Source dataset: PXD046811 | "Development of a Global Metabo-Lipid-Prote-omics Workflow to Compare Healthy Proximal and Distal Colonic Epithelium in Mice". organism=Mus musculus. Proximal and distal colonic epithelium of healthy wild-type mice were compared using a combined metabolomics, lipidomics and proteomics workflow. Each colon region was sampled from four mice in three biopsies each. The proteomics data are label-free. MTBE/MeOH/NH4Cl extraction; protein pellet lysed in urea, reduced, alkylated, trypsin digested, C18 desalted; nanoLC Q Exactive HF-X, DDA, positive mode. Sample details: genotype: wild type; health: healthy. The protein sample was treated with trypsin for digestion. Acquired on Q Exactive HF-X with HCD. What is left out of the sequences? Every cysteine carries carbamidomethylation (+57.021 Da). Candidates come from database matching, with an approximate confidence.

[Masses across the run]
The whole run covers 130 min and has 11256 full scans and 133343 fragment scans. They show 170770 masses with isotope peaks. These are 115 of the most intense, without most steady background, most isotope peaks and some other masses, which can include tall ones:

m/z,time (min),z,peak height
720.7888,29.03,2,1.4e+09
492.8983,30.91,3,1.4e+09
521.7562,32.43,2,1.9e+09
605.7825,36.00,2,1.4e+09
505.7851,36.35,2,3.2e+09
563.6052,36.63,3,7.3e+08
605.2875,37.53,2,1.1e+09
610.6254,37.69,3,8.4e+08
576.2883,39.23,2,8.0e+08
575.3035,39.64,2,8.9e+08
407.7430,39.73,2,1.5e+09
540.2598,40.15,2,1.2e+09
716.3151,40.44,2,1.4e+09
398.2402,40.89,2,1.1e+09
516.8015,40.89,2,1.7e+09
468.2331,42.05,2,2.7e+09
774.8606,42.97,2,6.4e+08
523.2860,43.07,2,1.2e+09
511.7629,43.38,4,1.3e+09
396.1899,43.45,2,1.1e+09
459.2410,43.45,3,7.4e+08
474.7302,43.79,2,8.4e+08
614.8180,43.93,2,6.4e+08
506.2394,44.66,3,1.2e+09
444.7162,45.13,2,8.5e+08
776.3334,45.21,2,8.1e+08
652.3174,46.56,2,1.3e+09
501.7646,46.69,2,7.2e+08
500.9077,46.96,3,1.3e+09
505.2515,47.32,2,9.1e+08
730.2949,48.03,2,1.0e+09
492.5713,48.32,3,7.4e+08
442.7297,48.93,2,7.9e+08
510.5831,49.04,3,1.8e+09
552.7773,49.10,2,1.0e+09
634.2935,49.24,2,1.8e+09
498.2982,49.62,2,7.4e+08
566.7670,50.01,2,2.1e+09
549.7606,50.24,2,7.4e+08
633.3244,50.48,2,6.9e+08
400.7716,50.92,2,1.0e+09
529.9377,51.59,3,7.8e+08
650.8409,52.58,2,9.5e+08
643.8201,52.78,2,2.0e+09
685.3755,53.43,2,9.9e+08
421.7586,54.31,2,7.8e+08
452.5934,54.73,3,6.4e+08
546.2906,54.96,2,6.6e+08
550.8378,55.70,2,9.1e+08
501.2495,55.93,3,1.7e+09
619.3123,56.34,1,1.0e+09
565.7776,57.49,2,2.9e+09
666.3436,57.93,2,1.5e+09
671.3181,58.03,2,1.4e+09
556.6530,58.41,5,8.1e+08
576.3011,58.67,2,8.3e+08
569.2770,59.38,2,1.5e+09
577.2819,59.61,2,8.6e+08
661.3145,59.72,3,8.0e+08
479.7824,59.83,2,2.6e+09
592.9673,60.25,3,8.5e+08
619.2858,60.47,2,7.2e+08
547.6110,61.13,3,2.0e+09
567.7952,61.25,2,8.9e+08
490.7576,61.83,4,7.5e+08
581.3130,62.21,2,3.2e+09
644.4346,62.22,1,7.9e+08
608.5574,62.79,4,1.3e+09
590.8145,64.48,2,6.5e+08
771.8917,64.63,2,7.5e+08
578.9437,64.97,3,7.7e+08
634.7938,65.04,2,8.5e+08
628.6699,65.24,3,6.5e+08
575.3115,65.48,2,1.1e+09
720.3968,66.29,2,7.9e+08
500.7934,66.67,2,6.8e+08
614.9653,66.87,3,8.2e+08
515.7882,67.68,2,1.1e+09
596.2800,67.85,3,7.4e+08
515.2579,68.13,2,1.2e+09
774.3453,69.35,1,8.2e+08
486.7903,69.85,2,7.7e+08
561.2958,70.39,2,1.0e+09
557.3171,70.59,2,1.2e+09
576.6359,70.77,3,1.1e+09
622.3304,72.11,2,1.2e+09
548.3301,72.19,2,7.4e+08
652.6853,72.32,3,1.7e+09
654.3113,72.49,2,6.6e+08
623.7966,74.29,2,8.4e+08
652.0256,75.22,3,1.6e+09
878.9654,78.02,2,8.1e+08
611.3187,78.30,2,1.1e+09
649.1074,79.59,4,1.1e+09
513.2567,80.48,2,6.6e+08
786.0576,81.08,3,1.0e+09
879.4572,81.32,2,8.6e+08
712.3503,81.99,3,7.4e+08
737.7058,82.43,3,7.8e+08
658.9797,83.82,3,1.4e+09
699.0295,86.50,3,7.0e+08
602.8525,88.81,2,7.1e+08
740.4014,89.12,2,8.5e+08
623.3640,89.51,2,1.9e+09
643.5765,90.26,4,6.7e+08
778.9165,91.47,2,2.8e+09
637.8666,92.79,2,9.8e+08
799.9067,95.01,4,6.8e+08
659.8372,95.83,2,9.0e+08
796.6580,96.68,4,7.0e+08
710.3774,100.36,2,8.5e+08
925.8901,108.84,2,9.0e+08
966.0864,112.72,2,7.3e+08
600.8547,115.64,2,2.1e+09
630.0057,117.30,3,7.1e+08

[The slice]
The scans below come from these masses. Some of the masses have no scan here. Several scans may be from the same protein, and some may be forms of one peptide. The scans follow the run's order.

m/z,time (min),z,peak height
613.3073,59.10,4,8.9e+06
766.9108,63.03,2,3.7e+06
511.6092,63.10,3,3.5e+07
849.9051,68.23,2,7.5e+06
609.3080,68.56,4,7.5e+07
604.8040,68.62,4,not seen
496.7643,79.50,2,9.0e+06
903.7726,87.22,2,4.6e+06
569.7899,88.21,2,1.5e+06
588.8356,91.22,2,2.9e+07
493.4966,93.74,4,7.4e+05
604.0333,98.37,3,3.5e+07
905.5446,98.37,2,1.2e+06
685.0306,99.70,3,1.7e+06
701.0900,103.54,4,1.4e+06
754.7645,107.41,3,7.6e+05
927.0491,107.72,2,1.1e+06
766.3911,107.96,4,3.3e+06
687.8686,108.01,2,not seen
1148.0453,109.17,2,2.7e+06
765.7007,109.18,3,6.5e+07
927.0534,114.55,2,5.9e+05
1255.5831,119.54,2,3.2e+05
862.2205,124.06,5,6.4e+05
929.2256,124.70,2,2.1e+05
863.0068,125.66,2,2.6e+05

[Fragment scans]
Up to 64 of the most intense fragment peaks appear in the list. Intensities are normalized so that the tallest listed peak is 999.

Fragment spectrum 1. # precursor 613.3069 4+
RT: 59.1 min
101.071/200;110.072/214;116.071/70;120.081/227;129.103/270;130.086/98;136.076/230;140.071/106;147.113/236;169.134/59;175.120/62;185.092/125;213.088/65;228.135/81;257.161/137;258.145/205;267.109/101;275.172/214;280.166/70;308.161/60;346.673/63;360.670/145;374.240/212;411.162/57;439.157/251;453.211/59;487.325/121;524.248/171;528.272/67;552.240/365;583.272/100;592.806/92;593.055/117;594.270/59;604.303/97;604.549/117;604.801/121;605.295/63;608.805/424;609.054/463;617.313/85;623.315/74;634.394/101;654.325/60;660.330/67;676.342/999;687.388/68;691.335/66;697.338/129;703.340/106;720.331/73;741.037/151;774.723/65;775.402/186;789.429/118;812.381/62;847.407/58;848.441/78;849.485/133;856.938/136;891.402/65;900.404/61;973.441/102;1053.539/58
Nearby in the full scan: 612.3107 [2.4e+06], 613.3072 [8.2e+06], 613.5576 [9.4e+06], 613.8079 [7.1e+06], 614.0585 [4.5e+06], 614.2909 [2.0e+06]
Peaks accounted for: 147.113 [y1], 275.172 [y2], 374.240 [y3], 487.325 [y4], 634.394 [y5], 849.485 [y8], 1053.539 [y10], 775.402 [y15²⁺], 856.938 [y16²⁺], 617.313 [y17³⁺], 660.330 [y18³⁺], 703.340 [y19³⁺], 741.037 [y20³⁺], 774.723 [y21³⁺], 129.103 [y1-H2O], 130.086 [y1-NH3], 257.161 [y2-H2O], 258.145 [y2-NH3], 213.088 [b2-NH3], 583.272 [b5-H2O], 720.331 [b6-H2O], 360.670 [b6-H2O²⁺], 900.404 [b17-NH3²⁺], 973.441 [b18-H2O²⁺], 101.071 [a1], 608.805 [precursor-H2O⁴⁺], 609.054 [precursor-NH3⁴⁺], 228.135 [int(VQ)], 267.109 [int(EH)], 110.072 [imm(H)], 120.081 [imm(F)], 136.076 [imm(Y)]
Proposed peptide: QTLEEHYGDKPVGM(+15.99)GGTFIVQK
Estimated confidence: 0.99

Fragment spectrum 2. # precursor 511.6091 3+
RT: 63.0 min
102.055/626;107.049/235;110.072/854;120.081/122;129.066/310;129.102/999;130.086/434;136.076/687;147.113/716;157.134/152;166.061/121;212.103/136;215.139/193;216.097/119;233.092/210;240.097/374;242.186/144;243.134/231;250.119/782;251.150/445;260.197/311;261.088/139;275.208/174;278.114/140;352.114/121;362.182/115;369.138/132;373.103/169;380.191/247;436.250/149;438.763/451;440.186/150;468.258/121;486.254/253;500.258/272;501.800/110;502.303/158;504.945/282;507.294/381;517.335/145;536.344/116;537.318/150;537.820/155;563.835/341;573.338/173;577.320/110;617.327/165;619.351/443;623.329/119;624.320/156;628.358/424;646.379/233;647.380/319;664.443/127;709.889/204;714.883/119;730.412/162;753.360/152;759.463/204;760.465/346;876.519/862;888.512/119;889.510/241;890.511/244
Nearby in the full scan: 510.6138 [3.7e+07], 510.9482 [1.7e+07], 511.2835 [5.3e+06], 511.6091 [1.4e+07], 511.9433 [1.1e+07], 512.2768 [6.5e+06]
Peaks accounted for: 147.113 [y1], 260.197 [y2], 536.344 [y4], 664.443 [y5], 876.519 [y7], 438.763 [y7²⁺], 507.294 [y8²⁺], 563.835 [y9²⁺], 628.358 [y10²⁺], 709.889 [y11²⁺], 278.114 [b2], 129.102 [y1-H2O], 130.086 [y1-NH3], 242.186 [y2-H2O], 619.351 [y10-H2O²⁺], 261.088 [b2-NH3], 250.119 [a2], 215.139 [int(EL-CO)], 243.134 [int(EL)], 251.150 [int(LH)], 362.182 [int(ELH-H2O)], 380.191 [int(ELH)], 617.327 [int(PDKYI)], 730.412 [int(PDKYIL)], 102.055 [imm(E)], 110.072 [imm(H)], 136.076 [imm(Y)]
Proposed peptide: NYELHPDKYILK
Estimated confidence: 0.99

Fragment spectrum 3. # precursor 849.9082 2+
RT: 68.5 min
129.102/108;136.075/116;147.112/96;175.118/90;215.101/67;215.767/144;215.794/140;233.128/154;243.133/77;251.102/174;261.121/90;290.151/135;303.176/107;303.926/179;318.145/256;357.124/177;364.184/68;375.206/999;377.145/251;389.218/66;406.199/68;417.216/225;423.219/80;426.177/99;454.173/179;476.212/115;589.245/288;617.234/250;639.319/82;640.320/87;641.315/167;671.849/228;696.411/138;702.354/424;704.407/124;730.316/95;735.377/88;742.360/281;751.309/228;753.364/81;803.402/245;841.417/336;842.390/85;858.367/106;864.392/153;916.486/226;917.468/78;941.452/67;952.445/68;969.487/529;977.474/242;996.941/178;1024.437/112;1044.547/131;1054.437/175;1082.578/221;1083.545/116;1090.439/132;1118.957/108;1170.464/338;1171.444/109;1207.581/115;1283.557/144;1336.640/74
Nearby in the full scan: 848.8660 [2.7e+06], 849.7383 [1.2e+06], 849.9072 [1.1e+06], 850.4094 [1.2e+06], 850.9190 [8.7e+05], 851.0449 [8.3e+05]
Peaks accounted for: 175.118 [y1], 417.216 [y3], 641.315 [y5], 742.360 [y6], 841.417 [y7], 969.487 [y8], 1082.578 [y9], 671.849 [y11²⁺], 357.124 [b3], 454.173 [b4], 617.234 [b5], 730.316 [b6], 858.367 [b7], 952.445 [y8-NH3], 426.177 [a4], 589.245 [a5], 136.075 [imm(Y)]
Proposed peptide: (-17.03)-QMNPYIQVTSHQNR
Estimated confidence: 0.98
Another precursor seems to contribute: SYIEYQLTPTNTNR, 2+, precursor 850.42. Ions: 251.102 [b2], 364.184 [b3], 702.354 [y6], 803.402 [y7], 916.486 [y8], 1336.640 [y11]

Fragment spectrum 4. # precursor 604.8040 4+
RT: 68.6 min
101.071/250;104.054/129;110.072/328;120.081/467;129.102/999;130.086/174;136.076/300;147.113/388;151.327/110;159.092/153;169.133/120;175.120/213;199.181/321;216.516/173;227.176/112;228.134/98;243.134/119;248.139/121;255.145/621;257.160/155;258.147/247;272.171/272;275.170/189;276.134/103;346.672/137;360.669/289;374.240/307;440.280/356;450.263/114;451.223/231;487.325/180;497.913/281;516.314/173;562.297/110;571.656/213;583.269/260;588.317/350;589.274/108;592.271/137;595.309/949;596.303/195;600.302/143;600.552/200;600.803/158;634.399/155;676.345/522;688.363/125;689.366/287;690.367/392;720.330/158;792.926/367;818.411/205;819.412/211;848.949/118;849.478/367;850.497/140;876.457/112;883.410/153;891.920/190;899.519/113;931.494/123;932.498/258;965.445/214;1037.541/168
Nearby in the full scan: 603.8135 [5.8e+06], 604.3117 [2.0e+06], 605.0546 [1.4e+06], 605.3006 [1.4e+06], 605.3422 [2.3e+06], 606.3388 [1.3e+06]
Peaks accounted for: 147.113 [y1], 275.170 [y2], 374.240 [y3], 487.325 [y4], 634.399 [y5], 849.478 [y8], 1037.541 [y10], 848.949 [y16²⁺], 583.269 [b5], 720.330 [b6], 360.669 [b6²⁺], 883.410 [b7], 592.271 [b10²⁺], 891.920 [b17²⁺], 965.445 [b18²⁺], 129.102 [y1-H2O], 130.086 [y1-NH3], 257.160 [y2-H2O], 258.147 [y2-NH3], 101.071 [a1], 600.302 [precursor-H2O⁴⁺], 600.552 [precursor-NH3⁴⁺], 104.054 [imm(M)], 110.072 [imm(H)], 120.081 [imm(F)], 136.076 [imm(Y)], 600.803 [precursor-NH3⁴⁺ M+1]
Proposed peptide: QT(-18.01)LEEHYGDKPVGMGGTFIVQK
Estimated confidence: 0.35
Alternative assignments: QTLE(-18.01)EHYGDKPVGMGGTFIVQK [0.20]; QTLEE(-18.01)HYGDKPVGMGGTFIVQK [0.20]; QTLEEHYGD(-18.01)KPVGMGGTFIVQK [0.05]
The fragments leave the site open.

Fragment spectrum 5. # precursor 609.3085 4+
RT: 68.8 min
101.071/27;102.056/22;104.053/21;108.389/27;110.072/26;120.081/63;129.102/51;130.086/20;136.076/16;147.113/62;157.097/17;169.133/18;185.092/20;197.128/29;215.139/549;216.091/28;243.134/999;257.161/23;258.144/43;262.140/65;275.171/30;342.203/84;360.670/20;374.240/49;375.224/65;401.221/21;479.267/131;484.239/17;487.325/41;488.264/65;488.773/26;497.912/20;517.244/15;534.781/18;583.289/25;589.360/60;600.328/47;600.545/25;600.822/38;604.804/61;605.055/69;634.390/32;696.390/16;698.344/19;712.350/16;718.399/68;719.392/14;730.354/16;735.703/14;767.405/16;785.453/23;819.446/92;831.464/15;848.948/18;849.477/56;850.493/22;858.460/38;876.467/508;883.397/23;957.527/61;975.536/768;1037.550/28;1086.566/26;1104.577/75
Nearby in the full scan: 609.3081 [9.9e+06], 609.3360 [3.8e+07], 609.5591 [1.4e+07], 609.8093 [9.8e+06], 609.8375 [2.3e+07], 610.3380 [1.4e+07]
Against scan 1, this peptide measures about 15.99 Da lighter. Shared peaks include that scan's y1, y2, y3, y4, y5 and y8. Shifted by that mass, divided by the ion's charge: that scan's y10 to 1037.550, y15²⁺ to 767.405, y16²⁺ to 848.948, y20³⁺ to 735.703.
Peaks accounted for: 147.113 [y1], 275.171 [y2], 374.240 [y3], 487.325 [y4], 634.390 [y5], 849.477 [y8], 1037.550 [y10], 767.405 [y15²⁺], 848.948 [y16²⁺], 735.703 [y20³⁺], 129.102 [y1-H2O], 130.086 [y1-NH3], 257.161 [y2-H2O], 258.144 [y2-NH3], 718.399 [y6-NH3], 831.464 [y8-H2O], 360.670 [b6-H2O²⁺], 883.397 [b7-H2O], 101.071 [a1], 604.804 [precursor-H2O⁴⁺], 605.055 [precursor-NH3⁴⁺], 102.056 [imm(E)], 104.053 [imm(M)], 110.072 [imm(H)], 120.081 [imm(F)], 136.076 [imm(Y)]
Proposed peptide: QTLEEHYGDKPVGMGGTFIVQK
Estimated confidence: 0.90

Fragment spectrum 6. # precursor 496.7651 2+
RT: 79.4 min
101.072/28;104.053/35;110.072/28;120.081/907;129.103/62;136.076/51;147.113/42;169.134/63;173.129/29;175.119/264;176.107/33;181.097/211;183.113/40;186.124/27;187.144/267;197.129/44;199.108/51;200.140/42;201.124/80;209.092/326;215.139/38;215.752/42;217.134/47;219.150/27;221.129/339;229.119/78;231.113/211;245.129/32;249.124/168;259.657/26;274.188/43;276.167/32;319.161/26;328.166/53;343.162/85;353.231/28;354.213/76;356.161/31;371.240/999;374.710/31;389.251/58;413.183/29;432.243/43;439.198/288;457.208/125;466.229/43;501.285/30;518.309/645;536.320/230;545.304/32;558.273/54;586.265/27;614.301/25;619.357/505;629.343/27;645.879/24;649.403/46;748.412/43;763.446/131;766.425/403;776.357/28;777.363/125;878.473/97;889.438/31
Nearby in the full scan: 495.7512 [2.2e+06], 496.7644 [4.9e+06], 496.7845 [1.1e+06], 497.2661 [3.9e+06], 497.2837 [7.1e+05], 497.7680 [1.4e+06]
Peaks accounted for: 175.119 [y1], 274.188 [y2], 371.240 [y3], 518.309 [y4], 259.657 [y4²⁺], 619.357 [y5], 766.425 [y6], 432.243 [y7²⁺], 353.231 [y3-H2O], 354.213 [y3-NH3], 501.285 [y4-NH3], 748.412 [y6-H2O], 374.710 [y6-H2O²⁺], 209.092 [b2-H2O], 356.161 [b3-H2O], 457.208 [b4-H2O], 199.108 [a2], 169.134 [int(PV-CO)], 197.129 [int(PV)], 217.134 [int(PF-CO)], 221.129 [int(FT-CO)], 231.113 [int(FT-H2O)], 245.129 [int(PF)], 249.124 [int(FT)], 120.081 [imm(F)]
Proposed peptide: EPFTFPVR
Estimated confidence: 0.99

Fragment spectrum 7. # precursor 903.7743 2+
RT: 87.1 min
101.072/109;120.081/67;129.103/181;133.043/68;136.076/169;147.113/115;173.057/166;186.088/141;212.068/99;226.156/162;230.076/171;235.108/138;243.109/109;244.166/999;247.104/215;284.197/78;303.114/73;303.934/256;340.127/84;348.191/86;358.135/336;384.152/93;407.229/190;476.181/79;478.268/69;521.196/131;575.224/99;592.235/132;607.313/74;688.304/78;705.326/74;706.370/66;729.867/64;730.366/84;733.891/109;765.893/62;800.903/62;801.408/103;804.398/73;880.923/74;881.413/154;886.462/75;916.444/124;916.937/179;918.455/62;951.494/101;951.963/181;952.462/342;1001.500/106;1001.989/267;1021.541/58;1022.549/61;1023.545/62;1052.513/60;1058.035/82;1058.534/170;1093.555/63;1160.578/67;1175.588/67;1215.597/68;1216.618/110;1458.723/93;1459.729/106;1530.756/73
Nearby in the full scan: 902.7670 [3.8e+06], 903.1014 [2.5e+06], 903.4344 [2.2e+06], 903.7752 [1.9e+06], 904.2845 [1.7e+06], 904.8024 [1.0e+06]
Peaks accounted for: none made
Proposed peptide: unassigned
A peptide near this m/z would explain some peaks: DGGQYALVAACAAGGQGHAMIVEAYPK, 3+, precursor 902.43. Ions: 147.113 [y1], 173.057 [b2], 230.076 [b3], 244.166 [y2], 358.135 [b4], 407.229 [y3], 478.268 [y4], 521.196 [b5], 592.235 [b6], 607.313 [y5], 1021.541 [y9]

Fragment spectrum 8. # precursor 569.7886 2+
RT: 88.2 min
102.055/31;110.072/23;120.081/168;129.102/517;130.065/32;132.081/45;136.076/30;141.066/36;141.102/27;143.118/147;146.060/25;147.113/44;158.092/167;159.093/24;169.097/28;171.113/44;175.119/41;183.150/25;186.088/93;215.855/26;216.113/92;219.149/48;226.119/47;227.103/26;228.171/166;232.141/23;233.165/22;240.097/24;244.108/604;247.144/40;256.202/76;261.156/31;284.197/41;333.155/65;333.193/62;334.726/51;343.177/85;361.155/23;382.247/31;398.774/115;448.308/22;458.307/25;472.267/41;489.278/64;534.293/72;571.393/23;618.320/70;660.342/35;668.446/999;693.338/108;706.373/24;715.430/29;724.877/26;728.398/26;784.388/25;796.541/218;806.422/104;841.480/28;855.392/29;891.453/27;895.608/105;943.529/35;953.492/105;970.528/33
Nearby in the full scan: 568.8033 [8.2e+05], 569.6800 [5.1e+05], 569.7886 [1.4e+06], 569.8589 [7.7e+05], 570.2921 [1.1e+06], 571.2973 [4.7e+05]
Peaks accounted for: 147.113 [y1], 333.193 [y2], 693.338 [y5], 806.422 [y6], 953.492 [y7], 186.088 [b2], 333.155 [b3], 129.102 [y1-H2O], 158.092 [a2], 120.081 [imm(F)], 159.093 [imm(W)]
Proposed peptide: NAFISCIWK
Estimated confidence: 0.99

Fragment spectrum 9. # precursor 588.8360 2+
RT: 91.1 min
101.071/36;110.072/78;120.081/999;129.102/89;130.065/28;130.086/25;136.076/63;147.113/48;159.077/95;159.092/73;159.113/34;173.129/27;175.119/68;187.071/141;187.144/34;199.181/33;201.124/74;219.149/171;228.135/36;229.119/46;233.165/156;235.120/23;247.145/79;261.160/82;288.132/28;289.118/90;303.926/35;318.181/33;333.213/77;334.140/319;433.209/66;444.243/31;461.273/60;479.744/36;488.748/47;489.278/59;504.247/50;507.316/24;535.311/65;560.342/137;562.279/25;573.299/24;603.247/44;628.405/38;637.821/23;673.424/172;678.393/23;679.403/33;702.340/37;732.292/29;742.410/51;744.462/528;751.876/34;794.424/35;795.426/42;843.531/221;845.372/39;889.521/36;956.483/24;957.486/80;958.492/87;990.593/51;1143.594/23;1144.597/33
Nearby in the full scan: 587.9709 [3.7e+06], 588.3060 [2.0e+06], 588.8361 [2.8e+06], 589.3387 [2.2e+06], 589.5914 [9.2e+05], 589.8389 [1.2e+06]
Peaks accounted for: 147.113 [y1], 333.213 [y3], 461.273 [y4], 560.342 [y5], 673.424 [y6], 744.462 [y7], 843.531 [y8], 990.593 [y9], 187.071 [b2], 334.140 [b3], 433.209 [b4], 504.247 [b5], 129.102 [y1-H2O], 130.086 [y1-NH3], 444.243 [y4-NH3], 159.077 [a2], 219.149 [int(FV-CO)], 228.135 [int(VQ)], 247.145 [int(FV)], 318.181 [int(AFV)], 101.071 [imm(Q)], 120.081 [imm(F)]
Proposed peptide: DAFVAIVQSVK
Estimated confidence: 0.99

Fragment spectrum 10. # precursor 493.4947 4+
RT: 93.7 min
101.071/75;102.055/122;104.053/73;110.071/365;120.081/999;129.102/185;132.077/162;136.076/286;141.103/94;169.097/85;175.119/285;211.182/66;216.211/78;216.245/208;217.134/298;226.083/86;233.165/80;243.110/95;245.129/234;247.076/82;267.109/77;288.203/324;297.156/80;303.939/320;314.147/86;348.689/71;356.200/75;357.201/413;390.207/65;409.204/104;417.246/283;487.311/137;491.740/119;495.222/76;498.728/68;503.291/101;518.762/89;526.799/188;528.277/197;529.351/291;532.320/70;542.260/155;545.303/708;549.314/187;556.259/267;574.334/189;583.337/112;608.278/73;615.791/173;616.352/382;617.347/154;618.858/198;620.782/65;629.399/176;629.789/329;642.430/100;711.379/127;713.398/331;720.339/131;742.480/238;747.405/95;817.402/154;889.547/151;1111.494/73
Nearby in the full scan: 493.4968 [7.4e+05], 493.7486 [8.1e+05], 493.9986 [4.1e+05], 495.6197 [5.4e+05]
Peaks accounted for: 175.119 [y1], 288.203 [y2], 417.246 [y3], 545.303 [y4], 616.352 [y5], 713.398 [y6], 357.201 [y6²⁺], 267.109 [b2], 495.222 [b4], 491.740 [b8²⁺], 1111.494 [b9], 556.259 [b9²⁺], 629.789 [b10²⁺], 528.277 [y4-NH3], 348.689 [y6-NH3²⁺], 720.339 [b6-H2O], 620.782 [b10-H2O²⁺], 141.103 [int(PA-CO)], 169.097 [int(PA)], 217.134 [int(FP-CO)], 245.129 [int(FP)], 247.076 [int(DM)], 297.156 [int(PAQ)], 101.071 [imm(Q)], 102.055 [imm(E)], 104.053 [imm(M)], 110.071 [imm(H)], 120.081 [imm(F)]
Proposed peptide: HEDLKDMLEFPAQELR
Estimated confidence: 0.99

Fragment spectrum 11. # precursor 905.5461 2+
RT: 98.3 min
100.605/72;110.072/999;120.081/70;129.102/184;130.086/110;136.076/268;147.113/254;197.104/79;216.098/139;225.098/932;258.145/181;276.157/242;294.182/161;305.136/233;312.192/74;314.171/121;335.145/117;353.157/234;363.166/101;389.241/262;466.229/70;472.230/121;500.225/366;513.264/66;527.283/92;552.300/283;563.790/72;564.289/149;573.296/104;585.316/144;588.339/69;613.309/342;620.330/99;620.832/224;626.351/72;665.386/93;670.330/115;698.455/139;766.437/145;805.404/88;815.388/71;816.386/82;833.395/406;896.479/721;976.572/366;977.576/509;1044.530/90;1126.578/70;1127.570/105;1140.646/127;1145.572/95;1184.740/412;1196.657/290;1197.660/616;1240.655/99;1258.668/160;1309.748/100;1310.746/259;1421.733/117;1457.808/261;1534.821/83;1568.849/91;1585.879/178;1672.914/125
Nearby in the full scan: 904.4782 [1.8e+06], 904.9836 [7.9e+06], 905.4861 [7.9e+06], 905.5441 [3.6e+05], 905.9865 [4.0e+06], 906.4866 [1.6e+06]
Peaks accounted for: 147.113 [y1], 698.455 [y6], 1184.740 [y10], 314.171 [b3], 527.283 [b6], 626.351 [b7], 129.102 [y1-H2O], 130.086 [y1-NH3], 136.076 [imm(Y)]
Proposed peptide: IAEVGGVPYLLPLVNKK
Estimated confidence: 0.90
Another precursor seems to contribute: HSQFIGYPITLYLEK, 2+, precursor 904.98. Ions: 225.098 [b2], 276.157 [y2], 353.157 [b3], 389.241 [y3], 500.225 [b4], 552.300 [y4], 613.309 [b5], 665.386 [y5], 670.330 [b6], 766.437 [y6], 833.395 [b7], 976.572 [y8], 1196.657 [y10], 1309.748 [y11]

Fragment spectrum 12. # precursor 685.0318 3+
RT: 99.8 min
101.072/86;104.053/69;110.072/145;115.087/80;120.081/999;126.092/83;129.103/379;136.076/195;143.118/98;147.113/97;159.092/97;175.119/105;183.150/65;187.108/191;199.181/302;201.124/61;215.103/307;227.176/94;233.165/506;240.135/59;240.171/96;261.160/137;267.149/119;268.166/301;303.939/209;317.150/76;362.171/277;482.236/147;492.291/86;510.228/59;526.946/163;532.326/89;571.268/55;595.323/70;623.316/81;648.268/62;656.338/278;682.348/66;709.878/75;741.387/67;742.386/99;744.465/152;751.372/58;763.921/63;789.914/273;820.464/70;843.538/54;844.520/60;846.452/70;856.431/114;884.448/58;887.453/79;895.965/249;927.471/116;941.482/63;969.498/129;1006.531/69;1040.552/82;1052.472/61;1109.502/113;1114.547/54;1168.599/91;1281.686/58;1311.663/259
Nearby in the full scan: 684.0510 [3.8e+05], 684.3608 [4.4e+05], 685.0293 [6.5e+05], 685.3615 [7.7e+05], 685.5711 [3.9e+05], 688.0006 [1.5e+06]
Peaks accounted for: 175.119 [y1], 492.291 [y4], 742.386 [y6], 856.431 [y7], 927.471 [y8], 1040.552 [y9], 1168.599 [y10], 1281.686 [y11], 709.878 [y12²⁺], 895.965 [y16²⁺], 969.498 [y17²⁺], 261.160 [b2], 887.453 [y16-NH3²⁺], 233.165 [a2], 101.072 [imm(Q)], 110.072 [imm(H)], 120.081 [imm(F)], 136.076 [imm(Y)]
Proposed peptide: LFGSVEHLQLANSYGLFR as its M+2 isotope
Estimated confidence: 0.90

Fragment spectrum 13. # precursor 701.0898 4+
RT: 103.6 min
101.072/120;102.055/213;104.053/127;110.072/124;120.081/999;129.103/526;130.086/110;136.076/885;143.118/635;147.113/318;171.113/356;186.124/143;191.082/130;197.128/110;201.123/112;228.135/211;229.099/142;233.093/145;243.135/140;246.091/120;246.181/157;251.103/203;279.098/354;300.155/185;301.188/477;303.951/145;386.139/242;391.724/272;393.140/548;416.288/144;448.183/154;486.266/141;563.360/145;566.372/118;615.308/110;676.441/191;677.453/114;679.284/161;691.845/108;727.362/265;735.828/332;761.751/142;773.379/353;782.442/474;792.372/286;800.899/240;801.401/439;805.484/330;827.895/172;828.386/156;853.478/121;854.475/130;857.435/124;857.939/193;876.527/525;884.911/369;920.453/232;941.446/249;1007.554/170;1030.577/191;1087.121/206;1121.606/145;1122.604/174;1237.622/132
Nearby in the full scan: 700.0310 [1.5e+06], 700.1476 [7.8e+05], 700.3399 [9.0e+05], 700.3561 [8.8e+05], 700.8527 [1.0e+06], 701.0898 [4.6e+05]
Peaks accounted for: 147.113 [y1], 301.188 [y3], 486.266 [y5], 615.308 [y6], 773.379 [y8], 920.453 [y9], 251.103 [b2], 679.284 [b11²⁺], 735.828 [b12²⁺], 792.372 [b13²⁺], 827.895 [b14²⁺], 884.911 [b15²⁺], 941.446 [b16²⁺], 129.103 [y1-H2O], 130.086 [y1-NH3], 186.124 [y2-H2O], 857.939 [y17-H2O²⁺], 233.093 [b2-H2O], 101.072 [imm(Q)], 102.055 [imm(E)], 110.072 [imm(H)], 120.081 [imm(F)], 136.076 [imm(Y)]
Proposed peptide: YSQKYHDFGCALLANLFASEGQPGK
Estimated confidence: 0.99

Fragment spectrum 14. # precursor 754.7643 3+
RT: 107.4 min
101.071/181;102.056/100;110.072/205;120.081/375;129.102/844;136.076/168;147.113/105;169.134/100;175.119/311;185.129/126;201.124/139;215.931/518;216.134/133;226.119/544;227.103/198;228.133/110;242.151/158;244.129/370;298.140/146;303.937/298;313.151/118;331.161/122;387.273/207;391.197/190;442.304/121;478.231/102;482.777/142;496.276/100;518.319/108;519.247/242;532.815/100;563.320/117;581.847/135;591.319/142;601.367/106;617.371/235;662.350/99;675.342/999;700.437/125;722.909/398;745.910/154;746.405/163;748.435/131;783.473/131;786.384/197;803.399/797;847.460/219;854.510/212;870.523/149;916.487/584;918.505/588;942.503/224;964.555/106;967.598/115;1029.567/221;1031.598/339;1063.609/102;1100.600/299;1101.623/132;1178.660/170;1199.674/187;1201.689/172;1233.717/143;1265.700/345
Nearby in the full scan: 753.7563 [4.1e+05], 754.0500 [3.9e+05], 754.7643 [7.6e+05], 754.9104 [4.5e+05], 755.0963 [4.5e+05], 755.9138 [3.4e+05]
Peaks accounted for: 175.119 [y1], 391.197 [y3], 519.247 [y4], 675.342 [y6], 803.399 [y7], 916.487 [y8], 1029.567 [y9], 1100.600 [y10], 1199.674 [y11], 1031.598 [y19²⁺], 201.124 [b2], 442.304 [b4], 964.555 [b9], 482.777 [b9²⁺], 1063.609 [b10], 581.847 [b11²⁺], 1233.717 [b12], 617.371 [b12²⁺], 786.384 [y7-NH3], 298.140 [int(PEA)], 496.276 [int(PEAVV)], 101.071 [imm(Q)], 102.056 [imm(E)]
Proposed peptide: ISKLPQPEAVVALLQGVQTDR
Estimated confidence: 0.99

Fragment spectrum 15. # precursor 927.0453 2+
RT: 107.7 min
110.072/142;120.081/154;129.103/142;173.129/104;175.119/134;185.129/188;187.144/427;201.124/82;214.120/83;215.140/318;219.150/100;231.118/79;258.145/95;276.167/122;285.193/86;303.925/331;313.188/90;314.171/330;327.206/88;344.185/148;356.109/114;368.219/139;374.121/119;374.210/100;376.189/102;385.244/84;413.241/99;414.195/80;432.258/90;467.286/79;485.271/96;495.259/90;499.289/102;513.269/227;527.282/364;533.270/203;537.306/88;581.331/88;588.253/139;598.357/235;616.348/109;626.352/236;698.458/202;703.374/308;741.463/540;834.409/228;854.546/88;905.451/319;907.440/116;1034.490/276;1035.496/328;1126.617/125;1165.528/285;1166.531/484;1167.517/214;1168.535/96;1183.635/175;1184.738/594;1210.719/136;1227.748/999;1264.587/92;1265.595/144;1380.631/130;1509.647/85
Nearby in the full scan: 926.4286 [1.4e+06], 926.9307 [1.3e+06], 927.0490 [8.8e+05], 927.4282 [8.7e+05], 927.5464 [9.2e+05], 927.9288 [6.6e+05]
Relative to scan 11, this peptide measures about 43.00 Da heavier. Recurring here: that scan's b3, b6 and b7. Moved by the same mass: that scan's y6 to 741.463, y10 to 1227.748.
Peaks accounted for: 432.258 [y3], 741.463 [y6], 854.546 [y7], 1227.748 [y10], 185.129 [b2], 314.171 [b3], 413.241 [b4], 527.282 [b6], 626.352 [b7], 129.103 [y1-H2O], 1210.719 [y10-NH3], 385.244 [a4], 499.289 [a6], 598.357 [a7], 214.120 [int(VGG)], 313.188 [int(VGGV)], 327.206 [int(LVN)], 374.210 [int(PYL)]
Proposed peptide: IAEVGGVPYLLPLVNK(+43.01)K
Estimated confidence: 0.85

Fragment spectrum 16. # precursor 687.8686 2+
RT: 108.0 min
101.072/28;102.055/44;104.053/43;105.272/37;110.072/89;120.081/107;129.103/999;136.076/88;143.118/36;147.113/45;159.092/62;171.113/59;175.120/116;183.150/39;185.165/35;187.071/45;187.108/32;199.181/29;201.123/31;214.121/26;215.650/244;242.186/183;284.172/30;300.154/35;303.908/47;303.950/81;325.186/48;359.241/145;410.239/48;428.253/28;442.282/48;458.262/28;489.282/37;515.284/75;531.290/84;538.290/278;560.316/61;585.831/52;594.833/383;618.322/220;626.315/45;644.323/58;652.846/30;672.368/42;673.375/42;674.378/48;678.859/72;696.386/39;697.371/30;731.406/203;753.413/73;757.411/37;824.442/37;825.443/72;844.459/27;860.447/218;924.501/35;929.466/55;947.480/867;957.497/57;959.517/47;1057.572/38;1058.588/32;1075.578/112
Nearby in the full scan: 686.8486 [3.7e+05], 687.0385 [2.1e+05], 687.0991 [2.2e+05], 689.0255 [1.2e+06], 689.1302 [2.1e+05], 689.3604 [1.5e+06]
Peaks accounted for: 175.120 [y1], 359.241 [y3], 531.290 [y5], 618.322 [y6], 731.406 [y7], 860.447 [y8], 947.480 [y9], 1075.578 [y10], 538.290 [y10²⁺], 594.833 [y11²⁺], 187.071 [b2], 300.154 [b3], 428.253 [b4], 515.284 [b5], 644.323 [b6], 757.411 [b7], 929.466 [y9-H2O], 1057.572 [y10-H2O], 585.831 [y11-H2O²⁺], 410.239 [b4-H2O], 626.315 [b6-H2O], 678.859 [precursor-H2O²⁺], 201.123 [int(IS)], 242.186 [int(LK)], 458.262 [int(LKSE)], 102.055 [imm(E)]
Proposed peptide: ADLKSEISGDLAR
Estimated confidence: 0.99

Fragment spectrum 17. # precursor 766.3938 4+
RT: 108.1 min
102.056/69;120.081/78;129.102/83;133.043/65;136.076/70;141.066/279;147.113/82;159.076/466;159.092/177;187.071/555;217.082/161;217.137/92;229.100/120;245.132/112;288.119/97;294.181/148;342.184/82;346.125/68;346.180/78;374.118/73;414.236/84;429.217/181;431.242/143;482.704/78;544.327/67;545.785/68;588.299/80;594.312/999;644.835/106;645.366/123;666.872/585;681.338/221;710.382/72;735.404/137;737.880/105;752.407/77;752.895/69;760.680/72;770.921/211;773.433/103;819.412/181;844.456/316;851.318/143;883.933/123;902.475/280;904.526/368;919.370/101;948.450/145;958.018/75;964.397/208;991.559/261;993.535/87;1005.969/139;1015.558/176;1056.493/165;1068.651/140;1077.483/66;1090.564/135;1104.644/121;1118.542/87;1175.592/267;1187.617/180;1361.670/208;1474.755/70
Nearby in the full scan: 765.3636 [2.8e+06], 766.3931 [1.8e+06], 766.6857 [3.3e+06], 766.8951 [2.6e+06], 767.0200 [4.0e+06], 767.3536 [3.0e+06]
Peaks accounted for: 147.113 [y1], 1068.651 [y10], 735.404 [y14²⁺], 770.921 [y15²⁺], 844.456 [y16²⁺], 958.018 [y18²⁺], 993.535 [y19²⁺], 851.318 [b7], 964.397 [b8], 482.704 [b8²⁺], 1077.483 [b9], 129.102 [y1-H2O], 102.056 [imm(E)], 120.081 [imm(F)], 133.043 [imm(C(cam))], 136.076 [imm(Y)]
Proposed peptide: YHDFGCALLANLFASEGQPGKVIEVQAK
Estimated confidence: 0.90
Another precursor seems to contribute: GETDEEYLWCIEQTLHFK, 3+, precursor 766.69. Ions: 187.071 [b2], 288.119 [b3], 294.181 [y2], 431.242 [y3], 544.327 [y4], 773.433 [y6], 902.475 [y7], 1015.558 [y8], 1175.592 [y9], 1361.670 [y10], 1474.755 [y11]

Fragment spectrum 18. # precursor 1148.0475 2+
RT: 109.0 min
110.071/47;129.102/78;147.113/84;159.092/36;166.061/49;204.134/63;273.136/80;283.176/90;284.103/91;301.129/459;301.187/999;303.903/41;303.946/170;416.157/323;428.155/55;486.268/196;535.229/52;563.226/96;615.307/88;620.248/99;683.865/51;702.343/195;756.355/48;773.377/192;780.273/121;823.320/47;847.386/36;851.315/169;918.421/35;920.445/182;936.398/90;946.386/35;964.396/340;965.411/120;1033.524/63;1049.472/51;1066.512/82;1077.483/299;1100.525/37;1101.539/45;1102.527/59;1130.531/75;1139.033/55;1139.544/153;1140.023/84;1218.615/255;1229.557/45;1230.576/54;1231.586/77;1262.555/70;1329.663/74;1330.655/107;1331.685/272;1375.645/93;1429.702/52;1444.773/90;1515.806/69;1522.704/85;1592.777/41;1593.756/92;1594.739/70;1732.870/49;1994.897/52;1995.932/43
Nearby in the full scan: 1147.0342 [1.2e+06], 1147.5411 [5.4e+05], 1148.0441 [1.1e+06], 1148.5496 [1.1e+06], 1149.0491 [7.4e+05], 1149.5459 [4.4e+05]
Relative to scan 13, this peptide measures about 506.25 Da lighter. The peaks in common include scan 13's y1, y3, y5, y6, y8 and y9.
Peaks accounted for: 147.113 [y1], 204.134 [y2], 301.187 [y3], 486.268 [y5], 615.307 [y6], 702.343 [y7], 773.377 [y8], 920.445 [y9], 1033.524 [y10], 1218.615 [y12], 1331.685 [y13], 1444.773 [y14], 1515.806 [y15], 1732.870 [y17], 1066.512 [y20²⁺], 301.129 [b2], 416.157 [b3], 563.226 [b4], 620.248 [b5], 780.273 [b6], 851.315 [b7], 964.396 [b8], 1077.483 [b9], 1262.555 [b11], 1375.645 [b12], 1522.704 [b13], 1593.756 [b14], 1994.897 [b18], 129.102 [y1-H2O], 283.176 [y3-H2O], 756.355 [y8-NH3], 1130.531 [y11-NH3], 946.386 [b8-H2O], 273.136 [a2], 535.229 [a4], 823.320 [a7], 936.398 [a8], 1139.033 [precursor-H2O²⁺], 1139.544 [precursor-NH3²⁺], 110.071 [imm(H)]
Proposed peptide: YHDFGCALLANLFASEGQPGK
Estimated confidence: 0.99

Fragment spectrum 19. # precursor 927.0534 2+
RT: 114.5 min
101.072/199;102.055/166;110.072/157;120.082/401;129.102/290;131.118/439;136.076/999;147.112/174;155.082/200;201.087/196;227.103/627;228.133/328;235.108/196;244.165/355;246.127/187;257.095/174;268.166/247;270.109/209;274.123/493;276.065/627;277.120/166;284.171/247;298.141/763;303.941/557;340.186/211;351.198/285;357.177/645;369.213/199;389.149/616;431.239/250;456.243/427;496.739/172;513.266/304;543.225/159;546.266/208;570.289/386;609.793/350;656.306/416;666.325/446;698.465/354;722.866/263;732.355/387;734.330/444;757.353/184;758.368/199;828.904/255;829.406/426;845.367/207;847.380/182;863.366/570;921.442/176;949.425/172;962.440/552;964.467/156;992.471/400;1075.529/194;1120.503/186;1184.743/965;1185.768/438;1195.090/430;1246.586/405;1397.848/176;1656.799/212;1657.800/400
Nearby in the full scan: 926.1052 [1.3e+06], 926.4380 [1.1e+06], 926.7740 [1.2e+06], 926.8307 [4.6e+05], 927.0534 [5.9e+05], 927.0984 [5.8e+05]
Against scan 11, this peptide measures about 43.01 Da heavier. The peaks in common include scan 11's y1 and y10. Moved by the same mass: scan 11's b3 to 357.177, b6 to 570.289.
Peaks accounted for: 147.112 [y1], 1184.743 [y10], 1397.848 [y13], 228.133 [b2], 357.177 [b3], 456.243 [b4], 513.266 [b5], 570.289 [b6], 129.102 [a1], 102.055 [imm(E)], 136.076 [imm(Y)]
Proposed peptide: (+43.01)-IAEVGGVPYLLPLVNKK
Estimated confidence: 0.90

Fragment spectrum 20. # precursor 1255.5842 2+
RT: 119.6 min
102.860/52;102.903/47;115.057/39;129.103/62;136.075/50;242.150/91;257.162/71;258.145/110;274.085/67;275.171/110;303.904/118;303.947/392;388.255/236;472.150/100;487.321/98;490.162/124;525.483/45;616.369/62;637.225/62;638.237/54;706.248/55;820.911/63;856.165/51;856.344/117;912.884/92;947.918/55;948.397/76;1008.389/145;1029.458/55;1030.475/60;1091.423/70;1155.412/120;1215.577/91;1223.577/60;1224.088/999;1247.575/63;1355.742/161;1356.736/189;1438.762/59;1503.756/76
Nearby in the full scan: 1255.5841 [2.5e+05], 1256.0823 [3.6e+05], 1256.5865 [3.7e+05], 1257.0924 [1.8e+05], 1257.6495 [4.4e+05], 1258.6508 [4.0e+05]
Peaks accounted for: 275.171 [y2], 388.255 [y3], 487.321 [y4], 616.369 [y5], 1355.742 [y12], 274.085 [b2], 490.162 [b4], 637.225 [b5], 1008.389 [b8], 1155.412 [b9], 947.918 [b16²⁺], 129.103 [y1-H2O], 257.162 [y2-H2O], 258.145 [y2-NH3], 472.150 [b4-H2O], 706.248 [b6-H2O], 1091.423 [b9-CH4SO], 1223.577 [precursor-CH4SO²⁺], 1356.736 [y12 M+1]
Proposed peptide: (+42.01)-ACSEFSFHM(+15.99)PSLEELAEVLQK
Estimated confidence: 0.90

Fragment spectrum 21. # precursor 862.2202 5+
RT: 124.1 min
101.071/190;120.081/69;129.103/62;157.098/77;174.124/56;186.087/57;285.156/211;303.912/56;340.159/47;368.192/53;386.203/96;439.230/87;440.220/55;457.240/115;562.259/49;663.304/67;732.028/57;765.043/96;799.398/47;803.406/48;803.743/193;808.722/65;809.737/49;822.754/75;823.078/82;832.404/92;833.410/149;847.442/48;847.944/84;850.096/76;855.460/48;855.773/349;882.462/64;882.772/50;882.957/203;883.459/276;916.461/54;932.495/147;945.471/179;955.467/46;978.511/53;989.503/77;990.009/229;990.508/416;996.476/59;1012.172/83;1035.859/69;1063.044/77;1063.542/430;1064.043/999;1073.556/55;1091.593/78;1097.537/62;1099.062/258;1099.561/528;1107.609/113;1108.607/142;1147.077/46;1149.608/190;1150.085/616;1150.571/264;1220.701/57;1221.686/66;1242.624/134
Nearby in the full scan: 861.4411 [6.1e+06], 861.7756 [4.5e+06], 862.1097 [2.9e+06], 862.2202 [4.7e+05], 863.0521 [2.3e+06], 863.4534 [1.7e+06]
Peaks accounted for: 562.259 [y5], 663.304 [y6], 833.410 [y8], 996.476 [y9], 1097.537 [y10], 732.028 [b18³⁺], 1147.077 [b19²⁺], 765.043 [b19³⁺], 808.722 [b20³⁺], 832.404 [b21³⁺], 955.467 [b25³⁺], 386.203 [a3], 101.071 [imm(Q)], 120.081 [imm(F)]
Proposed peptide: RCPHPLTFDVNNTLHLDYVMAAANLFAQTYGLTGSQDR
Estimated confidence: 0.90

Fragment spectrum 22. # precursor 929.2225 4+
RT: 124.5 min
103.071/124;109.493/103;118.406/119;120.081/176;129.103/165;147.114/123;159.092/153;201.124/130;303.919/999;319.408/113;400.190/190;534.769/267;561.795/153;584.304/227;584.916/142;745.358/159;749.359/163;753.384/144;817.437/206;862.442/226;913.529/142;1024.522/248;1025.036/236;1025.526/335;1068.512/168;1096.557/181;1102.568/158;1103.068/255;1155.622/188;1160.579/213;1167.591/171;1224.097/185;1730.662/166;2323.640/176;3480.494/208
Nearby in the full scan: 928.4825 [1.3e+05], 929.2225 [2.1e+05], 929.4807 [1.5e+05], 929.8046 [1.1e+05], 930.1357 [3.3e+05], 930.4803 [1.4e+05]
Peaks accounted for: 147.114 [y1], 749.359 [y7], 862.442 [y8], 1024.522 [y20²⁺], 1102.568 [y22²⁺], 1224.097 [y24²⁺], 1068.512 [b8], 534.769 [b8²⁺], 1167.591 [b9], 584.304 [b9²⁺], 129.103 [y1-H2O], 1103.068 [b19-NH3²⁺], 120.081 [imm(F)], 159.092 [imm(W)]
Proposed peptide: QLNHFWEIVVQDGVTLITKDEGPGSSITAEEATK as its M+1 isotope
Estimated confidence: 0.55

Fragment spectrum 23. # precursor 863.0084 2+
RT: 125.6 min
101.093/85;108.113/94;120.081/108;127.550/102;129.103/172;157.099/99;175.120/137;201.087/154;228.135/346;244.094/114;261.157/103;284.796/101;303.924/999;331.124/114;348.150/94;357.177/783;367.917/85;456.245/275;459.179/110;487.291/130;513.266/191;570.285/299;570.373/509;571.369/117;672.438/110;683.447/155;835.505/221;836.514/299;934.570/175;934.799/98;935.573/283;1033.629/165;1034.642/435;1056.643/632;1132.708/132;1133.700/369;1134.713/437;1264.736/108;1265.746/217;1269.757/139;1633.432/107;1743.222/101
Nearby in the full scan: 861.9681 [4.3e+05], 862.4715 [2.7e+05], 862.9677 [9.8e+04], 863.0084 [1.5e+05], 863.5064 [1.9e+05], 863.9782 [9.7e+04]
Compared with scan 19, this peptide measures about 128.09 Da lighter. The peaks in common include that scan's b2, b3, b4, b5 and b6. Moved by the same mass: that scan's y10 to 1056.643 (y9 here), y13 to 1269.757 (y12 here).
Peaks accounted for: 261.157 [y2], 683.447 [y6], 1056.643 [y9], 1269.757 [y12], 157.099 [b1], 228.135 [b2], 357.177 [b3], 456.245 [b4], 513.266 [b5], 570.285 [b6], 129.103 [a1], 487.291 [int(PYLL)]
Proposed peptide: (+43.01)-IAEVGGVPYLLPLVNK
Estimated confidence: 0.90

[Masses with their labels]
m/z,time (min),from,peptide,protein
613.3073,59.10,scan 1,QTLEEHYGDKPVGM(+15.99)GGTFIVQK,Ester hydrolase C11orf54 homolog (Q91V76)
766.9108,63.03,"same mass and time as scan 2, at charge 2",NYELHPDKYILK,Ctsd
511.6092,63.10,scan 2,NYELHPDKYILK,Ctsd
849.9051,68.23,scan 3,(-17.03)-QMNPYIQVTSHQNR,Uba1
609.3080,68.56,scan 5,QTLEEHYGDKPVGMGGTFIVQK,Ester hydrolase C11orf54 homolog (Q91V76)
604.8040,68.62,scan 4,QT(-18.01)LEEHYGDKPVGMGGTFIVQK (site uncertain),Ester hydrolase C11orf54 homolog (Q91V76)
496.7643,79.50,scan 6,EPFTFPVR,Ester hydrolase C11orf54 homolog (Q91V76)
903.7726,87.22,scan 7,not assigned,-
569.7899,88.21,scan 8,NAFISCIWK,Exoc1
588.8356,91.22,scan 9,DAFVAIVQSVK,Anxa6
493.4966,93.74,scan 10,HEDLKDMLEFPAQELR,Supt5h
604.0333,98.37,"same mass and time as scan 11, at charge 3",IAEVGGVPYLLPLVNKK,Ester hydrolase C11orf54 homolog (Q91V76)
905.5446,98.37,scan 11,IAEVGGVPYLLPLVNKK,Ester hydrolase C11orf54 homolog (Q91V76)
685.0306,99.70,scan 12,LFGSVEHLQLANSYGLFR as its M+2 isotope,-
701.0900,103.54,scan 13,YSQKYHDFGCALLANLFASEGQPGK,Ester hydrolase C11orf54 homolog (Q91V76)
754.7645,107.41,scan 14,ISKLPQPEAVVALLQGVQTDR,Scrib
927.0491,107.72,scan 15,IAEVGGVPYLLPLVNK(+43.01)K,Ester hydrolase C11orf54 homolog (Q91V76)
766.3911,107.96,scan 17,YHDFGCALLANLFASEGQPGKVIEVQAK,Ester hydrolase C11orf54 homolog (Q91V76)
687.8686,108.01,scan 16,ADLKSEISGDLAR,Anxa6
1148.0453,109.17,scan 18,YHDFGCALLANLFASEGQPGK,Ester hydrolase C11orf54 homolog (Q91V76)
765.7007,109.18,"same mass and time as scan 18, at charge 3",YHDFGCALLANLFASEGQPGK,Ester hydrolase C11orf54 homolog (Q91V76)
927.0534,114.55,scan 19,(+43.01)-IAEVGGVPYLLPLVNKK,Ester hydrolase C11orf54 homolog (Q91V76)
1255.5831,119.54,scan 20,(+42.01)-ACSEFSFHM(+15.99)PSLEELAEVLQK,Ester hydrolase C11orf54 homolog (Q91V76)
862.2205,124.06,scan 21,RCPHPLTFDVNNTLHLDYVMAAANLFAQTYGLTGSQDR,Uba1
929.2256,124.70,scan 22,QLNHFWEIVVQDGVTLITKDEGPGSSITAEEATK as its M+1 isotope (uncertain),"Xrcc5, if the peptide is right"
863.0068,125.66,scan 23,(+43.01)-IAEVGGVPYLLPLVNK,Ester hydrolase C11orf54 homolog (Q91V76)

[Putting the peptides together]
- Scans 1, 4, 5, 6, 11, 13, 15, 17, 18, 19, 20 and 23: 8 peptides of Ester hydrolase C11orf54 homolog (Q91V76). These scans cover residues 2-22, 44-51, 59-75, 145-176 and 190-211 of its 315 residues.
- Scans 3 and 21: 2 peptides of Ubiquitin-like modifier-activating enzyme 1 (Uba1, Q02053). These scans cover residues 538-551 and 747-784 of its 1058 residues.
- Scans 9 and 16: 2 peptides of Annexin A6 (Anxa6, P14824). These scans cover residues 415-427 and 588-598 of its 673 residues.